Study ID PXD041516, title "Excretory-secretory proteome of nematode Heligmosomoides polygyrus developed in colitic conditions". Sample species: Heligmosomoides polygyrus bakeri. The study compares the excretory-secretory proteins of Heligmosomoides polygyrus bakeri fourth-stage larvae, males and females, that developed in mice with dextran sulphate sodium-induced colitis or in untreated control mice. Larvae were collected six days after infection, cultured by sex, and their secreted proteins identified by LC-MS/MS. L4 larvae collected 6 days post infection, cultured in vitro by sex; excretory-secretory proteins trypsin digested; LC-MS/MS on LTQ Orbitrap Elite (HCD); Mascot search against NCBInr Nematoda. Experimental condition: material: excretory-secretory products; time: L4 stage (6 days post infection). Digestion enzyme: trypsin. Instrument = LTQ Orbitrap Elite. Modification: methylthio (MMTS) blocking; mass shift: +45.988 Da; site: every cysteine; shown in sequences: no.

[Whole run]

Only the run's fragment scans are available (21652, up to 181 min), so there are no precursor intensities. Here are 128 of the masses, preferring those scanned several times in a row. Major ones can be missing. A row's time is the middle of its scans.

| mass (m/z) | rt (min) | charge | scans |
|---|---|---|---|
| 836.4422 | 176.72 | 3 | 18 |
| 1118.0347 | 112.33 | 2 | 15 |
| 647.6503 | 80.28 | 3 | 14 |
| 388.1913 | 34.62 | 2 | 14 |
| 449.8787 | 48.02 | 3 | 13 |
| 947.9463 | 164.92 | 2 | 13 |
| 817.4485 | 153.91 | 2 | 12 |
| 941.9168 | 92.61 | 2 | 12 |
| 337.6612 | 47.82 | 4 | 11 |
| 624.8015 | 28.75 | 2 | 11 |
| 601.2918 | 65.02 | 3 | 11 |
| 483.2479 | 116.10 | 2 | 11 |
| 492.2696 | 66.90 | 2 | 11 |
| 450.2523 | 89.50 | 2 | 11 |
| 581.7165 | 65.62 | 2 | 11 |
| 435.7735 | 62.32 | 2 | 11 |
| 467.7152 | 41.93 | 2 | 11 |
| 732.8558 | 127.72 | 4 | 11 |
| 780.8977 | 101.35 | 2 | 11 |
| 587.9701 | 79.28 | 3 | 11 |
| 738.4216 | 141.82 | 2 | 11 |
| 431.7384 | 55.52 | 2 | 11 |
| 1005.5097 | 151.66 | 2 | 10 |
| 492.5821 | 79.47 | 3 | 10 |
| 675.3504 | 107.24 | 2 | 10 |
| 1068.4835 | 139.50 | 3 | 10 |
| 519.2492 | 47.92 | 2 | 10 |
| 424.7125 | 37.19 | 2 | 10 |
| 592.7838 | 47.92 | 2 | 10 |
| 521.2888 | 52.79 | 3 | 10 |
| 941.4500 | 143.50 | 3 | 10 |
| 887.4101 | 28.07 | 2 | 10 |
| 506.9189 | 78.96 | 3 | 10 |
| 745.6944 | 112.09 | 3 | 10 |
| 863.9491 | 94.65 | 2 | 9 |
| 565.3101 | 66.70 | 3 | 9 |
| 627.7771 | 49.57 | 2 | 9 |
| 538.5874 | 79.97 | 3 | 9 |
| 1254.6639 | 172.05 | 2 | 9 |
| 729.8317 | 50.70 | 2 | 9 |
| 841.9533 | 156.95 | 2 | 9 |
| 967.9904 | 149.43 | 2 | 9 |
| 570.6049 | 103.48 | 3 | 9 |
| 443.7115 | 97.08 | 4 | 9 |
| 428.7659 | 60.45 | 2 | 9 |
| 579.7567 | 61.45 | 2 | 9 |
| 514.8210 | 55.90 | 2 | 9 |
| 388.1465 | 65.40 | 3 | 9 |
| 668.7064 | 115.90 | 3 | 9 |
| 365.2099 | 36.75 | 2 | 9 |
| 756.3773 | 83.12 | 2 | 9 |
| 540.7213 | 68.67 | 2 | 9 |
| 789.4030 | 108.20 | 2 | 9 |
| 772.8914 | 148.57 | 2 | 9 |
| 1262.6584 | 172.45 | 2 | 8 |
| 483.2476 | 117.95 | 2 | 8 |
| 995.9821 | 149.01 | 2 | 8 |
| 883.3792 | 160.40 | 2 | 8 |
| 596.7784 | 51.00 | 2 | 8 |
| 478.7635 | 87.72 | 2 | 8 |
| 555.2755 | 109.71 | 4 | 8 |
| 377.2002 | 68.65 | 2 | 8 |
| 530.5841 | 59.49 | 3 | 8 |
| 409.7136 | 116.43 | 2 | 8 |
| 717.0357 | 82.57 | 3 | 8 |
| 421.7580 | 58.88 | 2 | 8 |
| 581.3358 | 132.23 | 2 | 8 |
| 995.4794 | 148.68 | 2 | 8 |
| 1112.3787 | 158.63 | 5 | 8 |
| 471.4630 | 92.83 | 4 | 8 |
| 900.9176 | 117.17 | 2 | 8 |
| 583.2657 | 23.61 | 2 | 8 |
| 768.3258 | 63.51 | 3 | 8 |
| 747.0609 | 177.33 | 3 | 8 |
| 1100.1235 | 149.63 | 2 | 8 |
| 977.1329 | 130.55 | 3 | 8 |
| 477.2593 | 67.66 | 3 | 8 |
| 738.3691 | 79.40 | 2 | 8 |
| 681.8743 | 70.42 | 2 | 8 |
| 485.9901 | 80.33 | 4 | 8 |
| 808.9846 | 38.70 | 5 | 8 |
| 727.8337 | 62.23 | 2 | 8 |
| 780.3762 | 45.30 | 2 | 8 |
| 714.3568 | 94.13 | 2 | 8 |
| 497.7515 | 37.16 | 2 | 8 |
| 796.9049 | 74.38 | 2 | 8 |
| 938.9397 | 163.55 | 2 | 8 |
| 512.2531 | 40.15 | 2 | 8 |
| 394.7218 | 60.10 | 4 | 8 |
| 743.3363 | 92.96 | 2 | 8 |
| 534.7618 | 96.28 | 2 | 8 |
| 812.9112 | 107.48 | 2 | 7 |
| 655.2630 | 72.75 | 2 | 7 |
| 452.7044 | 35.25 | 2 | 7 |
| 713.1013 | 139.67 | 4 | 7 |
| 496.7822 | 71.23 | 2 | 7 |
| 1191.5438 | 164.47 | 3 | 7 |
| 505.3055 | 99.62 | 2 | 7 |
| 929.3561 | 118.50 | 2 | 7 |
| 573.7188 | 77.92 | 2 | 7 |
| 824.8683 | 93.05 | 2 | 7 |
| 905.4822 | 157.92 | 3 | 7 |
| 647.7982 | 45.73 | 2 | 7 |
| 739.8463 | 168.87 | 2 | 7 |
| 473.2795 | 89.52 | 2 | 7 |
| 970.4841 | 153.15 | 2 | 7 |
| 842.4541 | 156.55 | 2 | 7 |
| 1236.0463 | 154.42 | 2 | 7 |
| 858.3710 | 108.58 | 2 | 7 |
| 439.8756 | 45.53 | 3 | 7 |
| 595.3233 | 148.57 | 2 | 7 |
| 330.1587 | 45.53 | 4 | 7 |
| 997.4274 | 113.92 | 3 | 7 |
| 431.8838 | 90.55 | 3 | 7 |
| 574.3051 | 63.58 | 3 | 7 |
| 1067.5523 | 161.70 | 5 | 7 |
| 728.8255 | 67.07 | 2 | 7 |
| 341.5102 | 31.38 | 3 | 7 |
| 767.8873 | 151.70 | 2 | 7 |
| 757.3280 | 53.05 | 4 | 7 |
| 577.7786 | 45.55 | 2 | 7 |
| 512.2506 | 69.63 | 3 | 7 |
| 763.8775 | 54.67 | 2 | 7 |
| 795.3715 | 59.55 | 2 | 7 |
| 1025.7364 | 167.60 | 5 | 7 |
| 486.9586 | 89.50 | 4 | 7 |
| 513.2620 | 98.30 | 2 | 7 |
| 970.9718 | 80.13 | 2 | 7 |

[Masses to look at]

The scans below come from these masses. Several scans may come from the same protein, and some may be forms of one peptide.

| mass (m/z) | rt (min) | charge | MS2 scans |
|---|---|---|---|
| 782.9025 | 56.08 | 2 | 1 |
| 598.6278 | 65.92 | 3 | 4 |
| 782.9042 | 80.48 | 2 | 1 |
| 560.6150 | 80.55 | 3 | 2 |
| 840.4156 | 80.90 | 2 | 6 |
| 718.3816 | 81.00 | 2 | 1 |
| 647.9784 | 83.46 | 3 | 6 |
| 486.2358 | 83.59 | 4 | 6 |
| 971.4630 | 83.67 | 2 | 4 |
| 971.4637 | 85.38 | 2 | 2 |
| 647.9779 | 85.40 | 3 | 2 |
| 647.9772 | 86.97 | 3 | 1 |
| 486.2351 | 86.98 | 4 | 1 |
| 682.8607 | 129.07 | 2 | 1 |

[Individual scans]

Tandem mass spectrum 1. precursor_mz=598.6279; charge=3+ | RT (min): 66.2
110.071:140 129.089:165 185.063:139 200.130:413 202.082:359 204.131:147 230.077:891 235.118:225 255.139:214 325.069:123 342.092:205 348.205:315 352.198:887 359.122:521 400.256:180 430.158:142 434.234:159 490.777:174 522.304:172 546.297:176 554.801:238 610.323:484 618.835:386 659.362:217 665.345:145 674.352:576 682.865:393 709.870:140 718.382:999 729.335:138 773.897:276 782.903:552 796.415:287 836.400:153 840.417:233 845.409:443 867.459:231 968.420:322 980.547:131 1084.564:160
Candidates, best first: {"NDEAQQQLAHHGLPHV": "high"}
From: GLOBIN domain-containing protein (HPBE_LOCUS8958, A0A183FNA3)
Assigned peaks:
  110.071 imm. H
  202.082 a2
  230.077 b2
  235.118 internal PH
  342.092 b3-NH3
  348.205 internal LPH
  352.198 y3
  359.122 b3
  430.158 b4
  434.234 y8^2
  490.777 y9^2
  522.304 y5
  546.297 y10-NH3^2
  554.801 y10^2
  610.323 y11-NH3^2
  618.835 y11^2
  659.362 y6
  674.352 y12-NH3^2
  682.865 y12^2
  709.870 y13-NH3^2
  718.382 y13^2
  773.897 y14-H2O^2
  782.903 y14^2
  796.415 y7
  840.417 y15^2
  867.459 y8
  980.547 y9

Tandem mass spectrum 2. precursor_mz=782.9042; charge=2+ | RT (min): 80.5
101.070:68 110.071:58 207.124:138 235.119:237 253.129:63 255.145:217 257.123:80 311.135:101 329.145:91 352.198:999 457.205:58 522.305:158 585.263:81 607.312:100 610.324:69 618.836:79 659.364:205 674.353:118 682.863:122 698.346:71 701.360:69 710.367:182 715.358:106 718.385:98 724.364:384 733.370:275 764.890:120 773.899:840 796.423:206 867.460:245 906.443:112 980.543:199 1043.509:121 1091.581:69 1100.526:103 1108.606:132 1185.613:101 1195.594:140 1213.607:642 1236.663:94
Relative to scan 1, the neutral mass is about 229.07 Da lighter. Recurring here: scan 1's y5, y6, y7, y8, y9, y11^2, y12^2 and y13^2.
Candidates, best first: {"EAQQQLAHHGLPHV": "high"}
From: GLOBIN domain-containing protein (HPBE_LOCUS8958, A0A183FNA3)
Assigned peaks:
  101.070 imm. Q
  110.071 imm. H
  207.124 internal PH-CO
  235.119 internal PH
  255.145 y2
  257.123 internal QQ
  311.135 b3-H2O
  329.145 b3
  352.198 y3
  457.205 b4
  522.305 y5
  585.263 b5
  607.312 b11^2
  610.324 y11-NH3^2
  618.836 y11^2
  659.364 y6
  674.353 y12-NH3^2
  682.863 y12^2
  698.346 b6
  715.358 b13-H2O^2
  718.385 y13^2
  724.364 b13^2
  773.899 precursor-H2O^2
  796.423 y7
  867.460 y8
  906.443 b8
  980.543 y9
  1043.509 b9
  1091.581 y10-NH3
  1100.526 b10
  1108.606 y10
  1185.613 a11
  1195.594 b11-H2O
  1213.607 b11
  1236.663 y11

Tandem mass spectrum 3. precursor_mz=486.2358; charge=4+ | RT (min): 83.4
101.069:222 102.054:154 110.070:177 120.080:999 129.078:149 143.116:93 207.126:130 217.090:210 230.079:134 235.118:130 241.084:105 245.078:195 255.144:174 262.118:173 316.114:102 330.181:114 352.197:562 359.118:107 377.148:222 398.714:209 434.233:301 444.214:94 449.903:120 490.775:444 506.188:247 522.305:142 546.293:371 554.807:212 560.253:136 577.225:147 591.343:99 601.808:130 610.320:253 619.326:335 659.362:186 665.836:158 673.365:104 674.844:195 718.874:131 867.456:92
Relative to scan 1, the neutral mass is about 148.05 Da heavier. Recurring here: that scan's y3, y5, y6, y8, y8^2, y9^2 and y10^2.
Candidates, best first: {"FNDEAQQ[Deamidated]QLAHHGLPHV": "medium", "FNDEAQQQ[Deamidated]LAHHGLPHV": "very low", "FNDEAQ[Deamidated]QQLAHHGLPHV": "very low"}
From: GLOBIN domain-containing protein (HPBE_LOCUS8958, A0A183FNA3)
Assigned peaks under the best match:
  102.054 imm. E
  110.070 imm. H
  120.080 imm. F
  207.126 internal PH-CO
  230.079 internal ND
  235.118 internal PH
  245.078 internal DE
  255.144 y2
  262.118 b2
  316.114 internal DEA
  330.181 y6^2
  352.197 y3
  359.118 internal NDE
  377.148 b3
  398.714 y7^2
  434.233 y8^2
  490.775 y9^2
  506.188 b4
  522.305 y5
  546.293 y10-NH3^2
  554.807 y10^2
  577.225 b5
  619.326 y11^2
  659.362 y6
  674.844 y12-NH3^2
  718.874 y13^2
  867.456 y8

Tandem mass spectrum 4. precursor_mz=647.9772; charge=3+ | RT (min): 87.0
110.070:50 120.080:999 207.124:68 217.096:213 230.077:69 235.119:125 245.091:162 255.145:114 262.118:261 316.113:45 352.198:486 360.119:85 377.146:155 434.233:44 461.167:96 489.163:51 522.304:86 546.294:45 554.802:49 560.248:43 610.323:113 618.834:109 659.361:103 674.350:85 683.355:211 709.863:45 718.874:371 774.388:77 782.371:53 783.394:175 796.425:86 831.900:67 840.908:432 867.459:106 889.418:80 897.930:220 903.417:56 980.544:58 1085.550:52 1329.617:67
Against scan 1, the neutral mass is about 148.05 Da heavier. Shared peaks include scan 1's y5, y6, y7, y8, y8^2, y9, y10^2 and y11^2.
Candidates, best first: {"FNDEAQ[Deamidated]QQLAHHGLPHV": "medium", "FNDEAQQ[Deamidated]QLAHHGLPHV": "very low"}
From: GLOBIN domain-containing protein (HPBE_LOCUS8958, A0A183FNA3)
Assigned peaks under the best match:
  110.070 imm. H
  120.080 imm. F
  207.124 internal PH-CO
  230.077 internal ND
  235.119 internal PH
  245.091 b2-NH3
  255.145 y2
  262.118 b2
  316.113 internal DEA
  352.198 y3
  360.119 b3-NH3
  377.146 b3
  434.233 y8^2
  489.163 b4-NH3
  522.304 y5
  546.294 y10-NH3^2
  554.802 y10^2
  610.323 y11-NH3^2
  618.834 y11^2
  659.361 y6
  683.355 y12^2
  718.874 y13^2
  774.388 y14-H2O^2
  783.394 y14^2
  796.425 y7
  831.900 y15-H2O^2
  840.908 y15^2
  867.459 y8
  889.418 y16-NH3^2
  897.930 y16^2
  980.544 y9

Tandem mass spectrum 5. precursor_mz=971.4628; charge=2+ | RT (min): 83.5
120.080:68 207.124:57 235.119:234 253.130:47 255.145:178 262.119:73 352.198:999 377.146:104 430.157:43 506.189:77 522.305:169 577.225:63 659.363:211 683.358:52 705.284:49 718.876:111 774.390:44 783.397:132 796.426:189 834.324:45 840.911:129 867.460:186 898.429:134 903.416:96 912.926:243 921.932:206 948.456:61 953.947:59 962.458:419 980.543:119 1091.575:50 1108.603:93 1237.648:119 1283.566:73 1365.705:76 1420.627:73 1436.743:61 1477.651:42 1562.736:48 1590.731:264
Compared with scan 1, the neutral mass is about 148.05 Da heavier. Shared peaks include scan 1's y3, y5, y6, y7, y8 and y9.
Candidates, best first: {"FNDEAQQ[Deamidated]QLAHHGLPHV": "high"}
From: GLOBIN domain-containing protein (HPBE_LOCUS8958, A0A183FNA3)
Assigned peaks:
  120.080 imm. F
  207.124 internal PH-CO
  235.119 internal PH
  255.145 y2
  262.119 b2
  352.198 y3
  377.146 b3
  430.157 internal NDEA
  506.189 b4
  522.305 y5
  577.225 b5
  659.363 y6
  683.358 y12^2
  705.284 b6
  718.876 y13^2
  774.390 y14-H2O^2
  783.397 y14^2
  796.426 y7
  834.324 b7
  840.911 y15^2
  867.460 y8
  912.926 b16^2
  962.458 precursor-H2O^2
  980.543 y9
  1091.575 y10-NH3
  1108.603 y10
  1237.648 y11
  1283.566 b11
  1365.705 y12
  1420.627 b12
  1436.743 y13
  1477.651 b13
  1562.736 a14
  1590.731 b14

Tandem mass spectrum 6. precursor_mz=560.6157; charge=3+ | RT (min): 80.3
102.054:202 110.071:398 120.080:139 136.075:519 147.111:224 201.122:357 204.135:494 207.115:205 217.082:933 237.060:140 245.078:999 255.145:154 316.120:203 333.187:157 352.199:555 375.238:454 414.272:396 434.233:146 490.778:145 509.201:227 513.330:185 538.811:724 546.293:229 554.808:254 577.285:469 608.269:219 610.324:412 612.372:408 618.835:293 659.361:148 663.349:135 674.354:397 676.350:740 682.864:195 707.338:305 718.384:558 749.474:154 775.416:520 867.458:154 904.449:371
Against scan 1, the neutral mass is about 114.04 Da lighter. Shared peaks include that scan's y6, y8, y8^2, y9^2, y10^2, y11^2, y12^2 and y13^2. Moved by the same mass: that scan's b3 to 245.078 (b2 here), b4 to 316.120 (b3 here).
Candidates, best first: {"DEAQQQLAHHGLPHV": "high"}
From: GLOBIN domain-containing protein (HPBE_LOCUS8958, A0A183FNA3)
Assigned peaks:
  102.054 imm. E
  110.071 imm. H
  217.082 a2
  245.078 b2
  255.145 y2
  316.120 b3
  352.199 y3
  434.233 y8^2
  490.778 y9^2
  546.293 y10-NH3^2
  554.808 y10^2
  608.269 b11^2
  610.324 y11-NH3^2
  618.835 y11^2
  659.361 y6
  674.354 y12-NH3^2
  682.864 y12^2
  718.384 y13^2
  867.458 y8

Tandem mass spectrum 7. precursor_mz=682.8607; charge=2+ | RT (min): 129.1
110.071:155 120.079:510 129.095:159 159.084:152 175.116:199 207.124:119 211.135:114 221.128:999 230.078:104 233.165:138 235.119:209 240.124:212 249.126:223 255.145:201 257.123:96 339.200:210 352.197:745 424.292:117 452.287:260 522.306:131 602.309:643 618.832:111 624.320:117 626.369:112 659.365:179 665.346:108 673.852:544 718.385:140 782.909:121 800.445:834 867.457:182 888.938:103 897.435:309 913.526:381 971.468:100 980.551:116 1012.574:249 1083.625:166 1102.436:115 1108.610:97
Against scan 2, the neutral mass is about 200.09 Da lighter. Recurring here: scan 2's y2, y3, y5, y6, y8, y9, y10 and y11^2. Shifted by that mass, divided by the ion's charge: that scan's b4 to 257.123 (b2 here), b13^2 to 624.320 (b11^2 here).
Candidates, best first: {"QQQLAHHGLPHV": "high"}
From: GLOBIN domain-containing protein (HPBE_LOCUS8958, A0A183FNA3)
Assigned peaks:
  110.071 imm. H
  255.145 y2
  257.123 b2
  352.197 y3
  522.306 y5
  618.832 y11^2
  624.320 b11^2
  659.365 y6
  673.852 precursor-H2O^2
  867.457 y8
  980.551 y9
  1108.610 y10

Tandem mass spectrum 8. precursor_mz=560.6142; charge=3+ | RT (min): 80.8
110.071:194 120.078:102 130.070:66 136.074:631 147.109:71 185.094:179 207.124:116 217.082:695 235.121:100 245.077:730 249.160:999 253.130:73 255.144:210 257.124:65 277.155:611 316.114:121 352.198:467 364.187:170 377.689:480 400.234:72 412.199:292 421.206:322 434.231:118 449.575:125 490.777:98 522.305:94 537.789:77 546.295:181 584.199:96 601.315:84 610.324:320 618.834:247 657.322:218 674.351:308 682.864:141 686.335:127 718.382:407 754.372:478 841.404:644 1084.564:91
Same precursor as scan 6. Shared peaks include that scan's b3, y2, y3, y8^2, y9^2, y11^2, y12^2 and y13^2.
Candidates, best first: {"DEAQQQLAHHGLPHV": "high"}
From: GLOBIN domain-containing protein (HPBE_LOCUS8958, A0A183FNA3)
Assigned peaks:
  110.071 imm. H
  207.124 internal PH-CO
  217.082 a2
  235.121 internal PH
  245.077 b2
  255.144 y2
  257.124 internal QQ
  316.114 b3
  352.198 y3
  434.231 y8^2
  490.777 y9^2
  522.305 y5
  546.295 y10-NH3^2
  610.324 y11-NH3^2
  618.834 y11^2
  674.351 y12-NH3^2
  682.864 y12^2
  718.382 y13^2

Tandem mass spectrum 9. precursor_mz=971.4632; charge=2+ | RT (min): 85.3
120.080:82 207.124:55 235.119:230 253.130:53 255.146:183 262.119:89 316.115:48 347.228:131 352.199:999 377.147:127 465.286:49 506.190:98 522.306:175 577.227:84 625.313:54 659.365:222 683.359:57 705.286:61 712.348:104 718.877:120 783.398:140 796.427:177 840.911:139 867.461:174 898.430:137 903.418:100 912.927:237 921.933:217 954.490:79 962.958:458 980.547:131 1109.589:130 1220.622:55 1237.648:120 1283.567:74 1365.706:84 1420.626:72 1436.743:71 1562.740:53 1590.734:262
The same precursor as scan 5, but 2 min later. A modification may sit on another residue here, which would move the fragments between the two sites. Recurring here: that scan's y9, y11, y12, y12^2, y13, y13^2, y14^2 and y15^2.
Candidates, best first: {"FNDEAQQQ[Deamidated]LAHHGLPHV": "high"}
From: GLOBIN domain-containing protein (HPBE_LOCUS8958, A0A183FNA3)
Assigned peaks:
  120.080 imm. F
  207.124 internal PH-CO
  235.119 internal PH
  255.146 y2
  262.119 b2
  316.115 internal DEA
  352.199 y3
  377.147 b3
  465.286 y4
  506.190 b4
  522.306 y5
  577.227 b5
  659.365 y6
  683.359 y12^2
  705.286 b6
  718.877 y13^2
  783.398 y14^2
  796.427 y7
  840.911 y15^2
  867.461 y8
  912.927 b16^2
  962.958 precursor-NH3^2
  980.547 y9
  1109.589 y10
  1220.622 y11-NH3
  1237.648 y11
  1283.567 b11
  1365.706 y12
  1420.626 b12
  1436.743 y13
  1562.740 a14
  1590.734 b14

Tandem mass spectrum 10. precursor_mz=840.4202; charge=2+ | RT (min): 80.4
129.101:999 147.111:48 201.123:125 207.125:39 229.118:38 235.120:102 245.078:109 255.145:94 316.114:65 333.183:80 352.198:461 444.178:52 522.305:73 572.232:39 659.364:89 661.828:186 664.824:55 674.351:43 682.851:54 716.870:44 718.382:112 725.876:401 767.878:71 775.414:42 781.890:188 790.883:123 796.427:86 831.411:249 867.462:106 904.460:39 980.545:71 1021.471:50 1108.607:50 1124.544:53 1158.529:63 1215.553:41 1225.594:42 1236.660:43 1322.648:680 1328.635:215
The same neutral mass as scan 6, at another charge and at about the same time. The peaks in common include scan 6's b2, b3, y2, y3, y6, y8 and y13^2.
Candidates, best first: {"DEAQQQLAHHGLPHV": "fairly high"}
From: GLOBIN domain-containing protein (HPBE_LOCUS8958, A0A183FNA3)
Assigned peaks:
  207.125 internal PH-CO
  235.120 internal PH
  245.078 b2
  255.145 y2
  316.114 b3
  352.198 y3
  444.178 b4
  522.305 y5
  572.232 b5
  659.364 y6
  664.824 b12^2
  674.351 y12-NH3^2
  718.382 y13^2
  796.427 y7
  831.411 precursor-H2O^2
  867.462 y8
  980.545 y9
  1021.471 b9
  1108.607 y10
  1158.529 b10
  1215.553 b11
  1236.660 y11
  1328.635 b12

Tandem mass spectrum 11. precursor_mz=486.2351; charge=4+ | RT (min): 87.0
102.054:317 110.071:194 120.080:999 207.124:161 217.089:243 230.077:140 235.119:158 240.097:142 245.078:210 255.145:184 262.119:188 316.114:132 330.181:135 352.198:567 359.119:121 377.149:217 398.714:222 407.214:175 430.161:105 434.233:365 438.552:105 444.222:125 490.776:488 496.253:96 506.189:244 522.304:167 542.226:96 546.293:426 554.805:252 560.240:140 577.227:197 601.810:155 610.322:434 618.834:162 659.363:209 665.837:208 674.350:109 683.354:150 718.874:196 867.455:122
The same neutral mass as scan 5, at another charge, but 3 min later. A modification may sit on another residue here, which would move the fragments between the two sites. Recurring here: that scan's b5, y2, y3, y5, y6, y8, y12^2 and y13^2.
Candidates, best first: {"FNDEAQ[Deamidated]QQLAHHGLPHV": "fairly high", "FNDEAQQ[Deamidated]QLAHHGLPHV": "very low"}
From: GLOBIN domain-containing protein (HPBE_LOCUS8958, A0A183FNA3)
Assigned peaks under the best match:
  102.054 imm. E
  110.071 imm. H
  120.080 imm. F
  207.124 internal PH-CO
  230.077 internal ND
  235.119 internal PH
  245.078 internal DE
  255.145 y2
  262.119 b2
  316.114 internal DEA
  352.198 y3
  359.119 internal NDE
  377.149 b3
  398.714 y7^2
  430.161 internal NDEA
  434.233 y8^2
  490.776 y9^2
  506.189 b4
  522.304 y5
  546.293 y10-NH3^2
  554.805 y10^2
  577.227 b5
  610.322 y11-NH3^2
  618.834 y11^2
  659.363 y6
  683.354 y12^2
  718.874 y13^2
  867.455 y8

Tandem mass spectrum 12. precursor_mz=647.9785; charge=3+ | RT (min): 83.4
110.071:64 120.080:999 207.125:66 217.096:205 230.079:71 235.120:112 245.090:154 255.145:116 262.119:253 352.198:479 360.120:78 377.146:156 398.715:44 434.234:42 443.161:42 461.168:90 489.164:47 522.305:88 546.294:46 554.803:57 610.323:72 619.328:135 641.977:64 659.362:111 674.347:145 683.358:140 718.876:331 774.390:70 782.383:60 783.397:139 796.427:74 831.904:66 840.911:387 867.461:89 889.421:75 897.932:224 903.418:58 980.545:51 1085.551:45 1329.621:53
Same neutral mass as scan 9, in a different charge state, but 2 min earlier. A modification may sit on another residue here, which would move the fragments between the two sites. The peaks in common include that scan's y6, y7, y8, y9, y12^2, y13^2, y14^2 and y15^2.
Candidates, best first: {"FNDEAQQ[Deamidated]QLAHHGLPHV": "medium", "FNDEAQQQ[Deamidated]LAHHGLPHV": "very low", "FNDEAQ[Deamidated]QQLAHHGLPHV": "very low"}
From: GLOBIN domain-containing protein (HPBE_LOCUS8958, A0A183FNA3)
Assigned peaks under the best match:
  110.071 imm. H
  120.080 imm. F
  207.125 internal PH-CO
  230.079 internal ND
  235.120 internal PH
  245.090 b2-NH3
  255.145 y2
  262.119 b2
  352.198 y3
  360.120 b3-NH3
  377.146 b3
  398.715 y7^2
  434.234 y8^2
  489.164 b4-NH3
  522.305 y5
  546.294 y10-NH3^2
  554.803 y10^2
  619.328 y11^2
  641.977 precursor-H2O^3
  659.362 y6
  683.358 y12^2
  718.876 y13^2
  774.390 y14-H2O^2
  783.397 y14^2
  796.427 y7
  831.904 y15-H2O^2
  840.911 y15^2
  867.461 y8
  889.421 y16-NH3^2
  897.932 y16^2
  980.545 y9

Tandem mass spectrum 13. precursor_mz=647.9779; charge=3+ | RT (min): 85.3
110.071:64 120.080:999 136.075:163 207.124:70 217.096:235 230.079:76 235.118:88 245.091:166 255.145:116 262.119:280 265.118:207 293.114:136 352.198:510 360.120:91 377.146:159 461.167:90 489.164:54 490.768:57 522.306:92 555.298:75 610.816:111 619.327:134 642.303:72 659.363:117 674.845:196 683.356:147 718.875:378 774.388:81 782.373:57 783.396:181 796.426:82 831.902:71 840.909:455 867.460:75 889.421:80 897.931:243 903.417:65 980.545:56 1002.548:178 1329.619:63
The same neutral mass as scan 9, in a different charge state and at about the same time. Shared peaks include scan 9's y6, y7, y8, y9, y12^2, y13^2, y14^2 and y15^2.
Candidates, best first: {"FNDEAQQQ[Deamidated]LAHHGLPHV": "medium", "FNDEAQQ[Deamidated]QLAHHGLPHV": "very low"}
From: GLOBIN domain-containing protein (HPBE_LOCUS8958, A0A183FNA3)
Assigned peaks under the best match:
  110.071 imm. H
  120.080 imm. F
  207.124 internal PH-CO
  230.079 internal ND
  235.118 internal PH
  245.091 b2-NH3
  255.145 y2
  262.119 b2
  352.198 y3
  360.120 b3-NH3
  377.146 b3
  489.164 b4-NH3
  522.306 y5
  555.298 y10^2
  610.816 y11-NH3^2
  619.327 y11^2
  642.303 precursor-NH3^3
  659.363 y6
  674.845 y12-NH3^2
  683.356 y12^2
  718.875 y13^2
  774.388 y14-H2O^2
  783.396 y14^2
  796.426 y7
  831.902 y15-H2O^2
  840.909 y15^2
  867.460 y8
  889.421 y16-NH3^2
  897.931 y16^2
  980.545 y9

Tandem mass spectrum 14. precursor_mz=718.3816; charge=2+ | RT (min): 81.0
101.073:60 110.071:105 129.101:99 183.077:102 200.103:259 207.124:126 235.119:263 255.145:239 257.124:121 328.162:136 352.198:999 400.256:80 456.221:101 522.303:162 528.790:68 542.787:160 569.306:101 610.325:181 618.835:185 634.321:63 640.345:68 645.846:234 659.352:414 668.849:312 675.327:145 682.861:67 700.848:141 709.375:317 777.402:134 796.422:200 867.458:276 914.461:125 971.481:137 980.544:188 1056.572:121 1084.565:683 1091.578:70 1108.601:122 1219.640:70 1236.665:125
Against scan 7, the neutral mass is about 71.04 Da heavier. Recurring here: scan 7's y2, y3, y5, y8, y9, y10 and y11^2. Shifted by that mass: that scan's b2 to 328.162 (b3 here).
Candidates, best first: {"AQQQLAHHGLPHV": "high"}
From: GLOBIN domain-containing protein (HPBE_LOCUS8958, A0A183FNA3)
Assigned peaks:
  110.071 imm. H
  183.077 b2-NH3
  200.103 b2
  207.124 internal PH-CO
  235.119 internal PH
  255.145 y2
  257.124 internal QQ
  328.162 b3
  352.198 y3
  456.221 b4
  522.303 y5
  542.787 b10^2
  569.306 b5
  610.325 y11-NH3^2
  618.835 y11^2
  640.345 b6
  682.861 y12^2
  709.375 precursor-H2O^2
  777.402 b7
  796.422 y7
  867.458 y8
  914.461 b8
  971.481 b9
  980.544 y9
  1056.572 a10
  1084.565 b10
  1091.578 y10-NH3
  1108.601 y10
  1219.640 y11-NH3
  1236.665 y11

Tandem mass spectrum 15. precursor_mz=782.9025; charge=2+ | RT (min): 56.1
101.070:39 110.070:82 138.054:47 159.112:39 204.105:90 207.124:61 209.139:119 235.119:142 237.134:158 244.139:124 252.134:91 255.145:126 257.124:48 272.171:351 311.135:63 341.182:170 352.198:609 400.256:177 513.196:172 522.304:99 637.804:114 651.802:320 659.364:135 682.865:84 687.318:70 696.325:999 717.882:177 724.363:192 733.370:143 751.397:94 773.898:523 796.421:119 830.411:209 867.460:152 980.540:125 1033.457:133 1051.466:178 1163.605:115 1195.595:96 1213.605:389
The same precursor as scan 2, but 24 min earlier. Shared peaks include that scan's y2, y3, y5, y6, y7, y8, y9 and y12^2.
Candidates, best first: {"EAQQQLAHHGLPHV": "high"}
From: GLOBIN domain-containing protein (HPBE_LOCUS8958, A0A183FNA3)
Assigned peaks:
  101.070 imm. Q
  110.070 imm. H
  237.134 y2-H2O
  255.145 y2
  311.135 b3-H2O
  352.198 y3
  522.304 y5
  659.364 y6
  682.865 y12^2
  724.363 b13^2
  773.898 precursor-H2O^2
  796.421 y7
  867.460 y8
  980.540 y9
  1195.595 b11-H2O
  1213.605 b11

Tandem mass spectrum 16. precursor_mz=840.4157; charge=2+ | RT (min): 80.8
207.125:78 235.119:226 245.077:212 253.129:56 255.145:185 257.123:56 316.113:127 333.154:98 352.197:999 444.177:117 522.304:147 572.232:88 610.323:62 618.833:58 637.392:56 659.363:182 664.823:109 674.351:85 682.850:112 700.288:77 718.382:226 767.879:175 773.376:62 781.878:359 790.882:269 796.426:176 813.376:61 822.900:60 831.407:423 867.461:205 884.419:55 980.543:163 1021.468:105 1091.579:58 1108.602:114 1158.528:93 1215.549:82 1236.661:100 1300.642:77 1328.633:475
Same neutral mass as scan 8, in a different charge state and at about the same time. The peaks in common include scan 8's b2, b3, y2, y3, y5, y11^2 and y13^2.
Candidates, best first: {"DEAQQQLAHHGLPHV": "high"}
From: GLOBIN domain-containing protein (HPBE_LOCUS8958, A0A183FNA3)
Assigned peaks:
  207.125 internal PH-CO
  235.119 internal PH
  245.077 b2
  255.145 y2
  257.123 internal QQ
  316.113 b3
  352.197 y3
  444.177 b4
  522.304 y5
  572.232 b5
  610.323 y11-NH3^2
  618.833 y11^2
  659.363 y6
  664.823 b12^2
  674.351 y12-NH3^2
  700.288 b6
  718.382 y13^2
  781.878 b14^2
  796.426 y7
  813.376 b7
  831.407 precursor-H2O^2
  867.461 y8
  884.419 b8
  980.543 y9
  1021.468 b9
  1091.579 y10-NH3
  1108.602 y10
  1158.528 b10
  1215.549 b11
  1236.661 y11
  1300.642 a12
  1328.633 b12

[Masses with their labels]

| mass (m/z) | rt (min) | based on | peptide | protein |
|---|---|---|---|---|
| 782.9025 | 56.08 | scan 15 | EAQQQLAHHGLPHV | GLOBIN domain-containing protein (A0A183FNA3) |
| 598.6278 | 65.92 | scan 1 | NDEAQQQLAHHGLPHV | GLOBIN domain-containing protein (A0A183FNA3) |
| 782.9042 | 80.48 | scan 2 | EAQQQLAHHGLPHV | GLOBIN domain-containing protein (A0A183FNA3) |
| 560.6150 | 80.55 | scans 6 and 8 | DEAQQQLAHHGLPHV | GLOBIN domain-containing protein (A0A183FNA3) |
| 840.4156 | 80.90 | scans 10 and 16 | DEAQQQLAHHGLPHV | GLOBIN domain-containing protein (A0A183FNA3) |
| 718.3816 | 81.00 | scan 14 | AQQQLAHHGLPHV | GLOBIN domain-containing protein (A0A183FNA3) |
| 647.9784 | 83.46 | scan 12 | FNDEAQQ[Deamidated]QLAHHGLPHV (site uncertain) | GLOBIN domain-containing protein (A0A183FNA3) |
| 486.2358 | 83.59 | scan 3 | FNDEAQQ[Deamidated]QLAHHGLPHV (site uncertain) | GLOBIN domain-containing protein (A0A183FNA3) |
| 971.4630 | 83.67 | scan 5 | FNDEAQQ[Deamidated]QLAHHGLPHV | GLOBIN domain-containing protein (A0A183FNA3) |
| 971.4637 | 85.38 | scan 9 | FNDEAQQQ[Deamidated]LAHHGLPHV | GLOBIN domain-containing protein (A0A183FNA3) |
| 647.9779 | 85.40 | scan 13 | FNDEAQQQ[Deamidated]LAHHGLPHV (site uncertain) | GLOBIN domain-containing protein (A0A183FNA3) |
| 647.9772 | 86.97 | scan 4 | FNDEAQ[Deamidated]QQLAHHGLPHV (site uncertain) | GLOBIN domain-containing protein (A0A183FNA3) |
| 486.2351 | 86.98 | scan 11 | FNDEAQ[Deamidated]QQLAHHGLPHV (site uncertain) | GLOBIN domain-containing protein (A0A183FNA3) |
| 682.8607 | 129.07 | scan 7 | QQQLAHHGLPHV | GLOBIN domain-containing protein (A0A183FNA3) |

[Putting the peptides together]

- Scans 1, 2, 3, 4, 5, 6, 7, 8, 9, 10, 11, 12, 13, 14, 15 and 16: 6 peptides of GLOBIN domain-containing protein (HPBE_LOCUS8958, A0A183FNA3). These scans cover residues 160-176 of its 176 residues.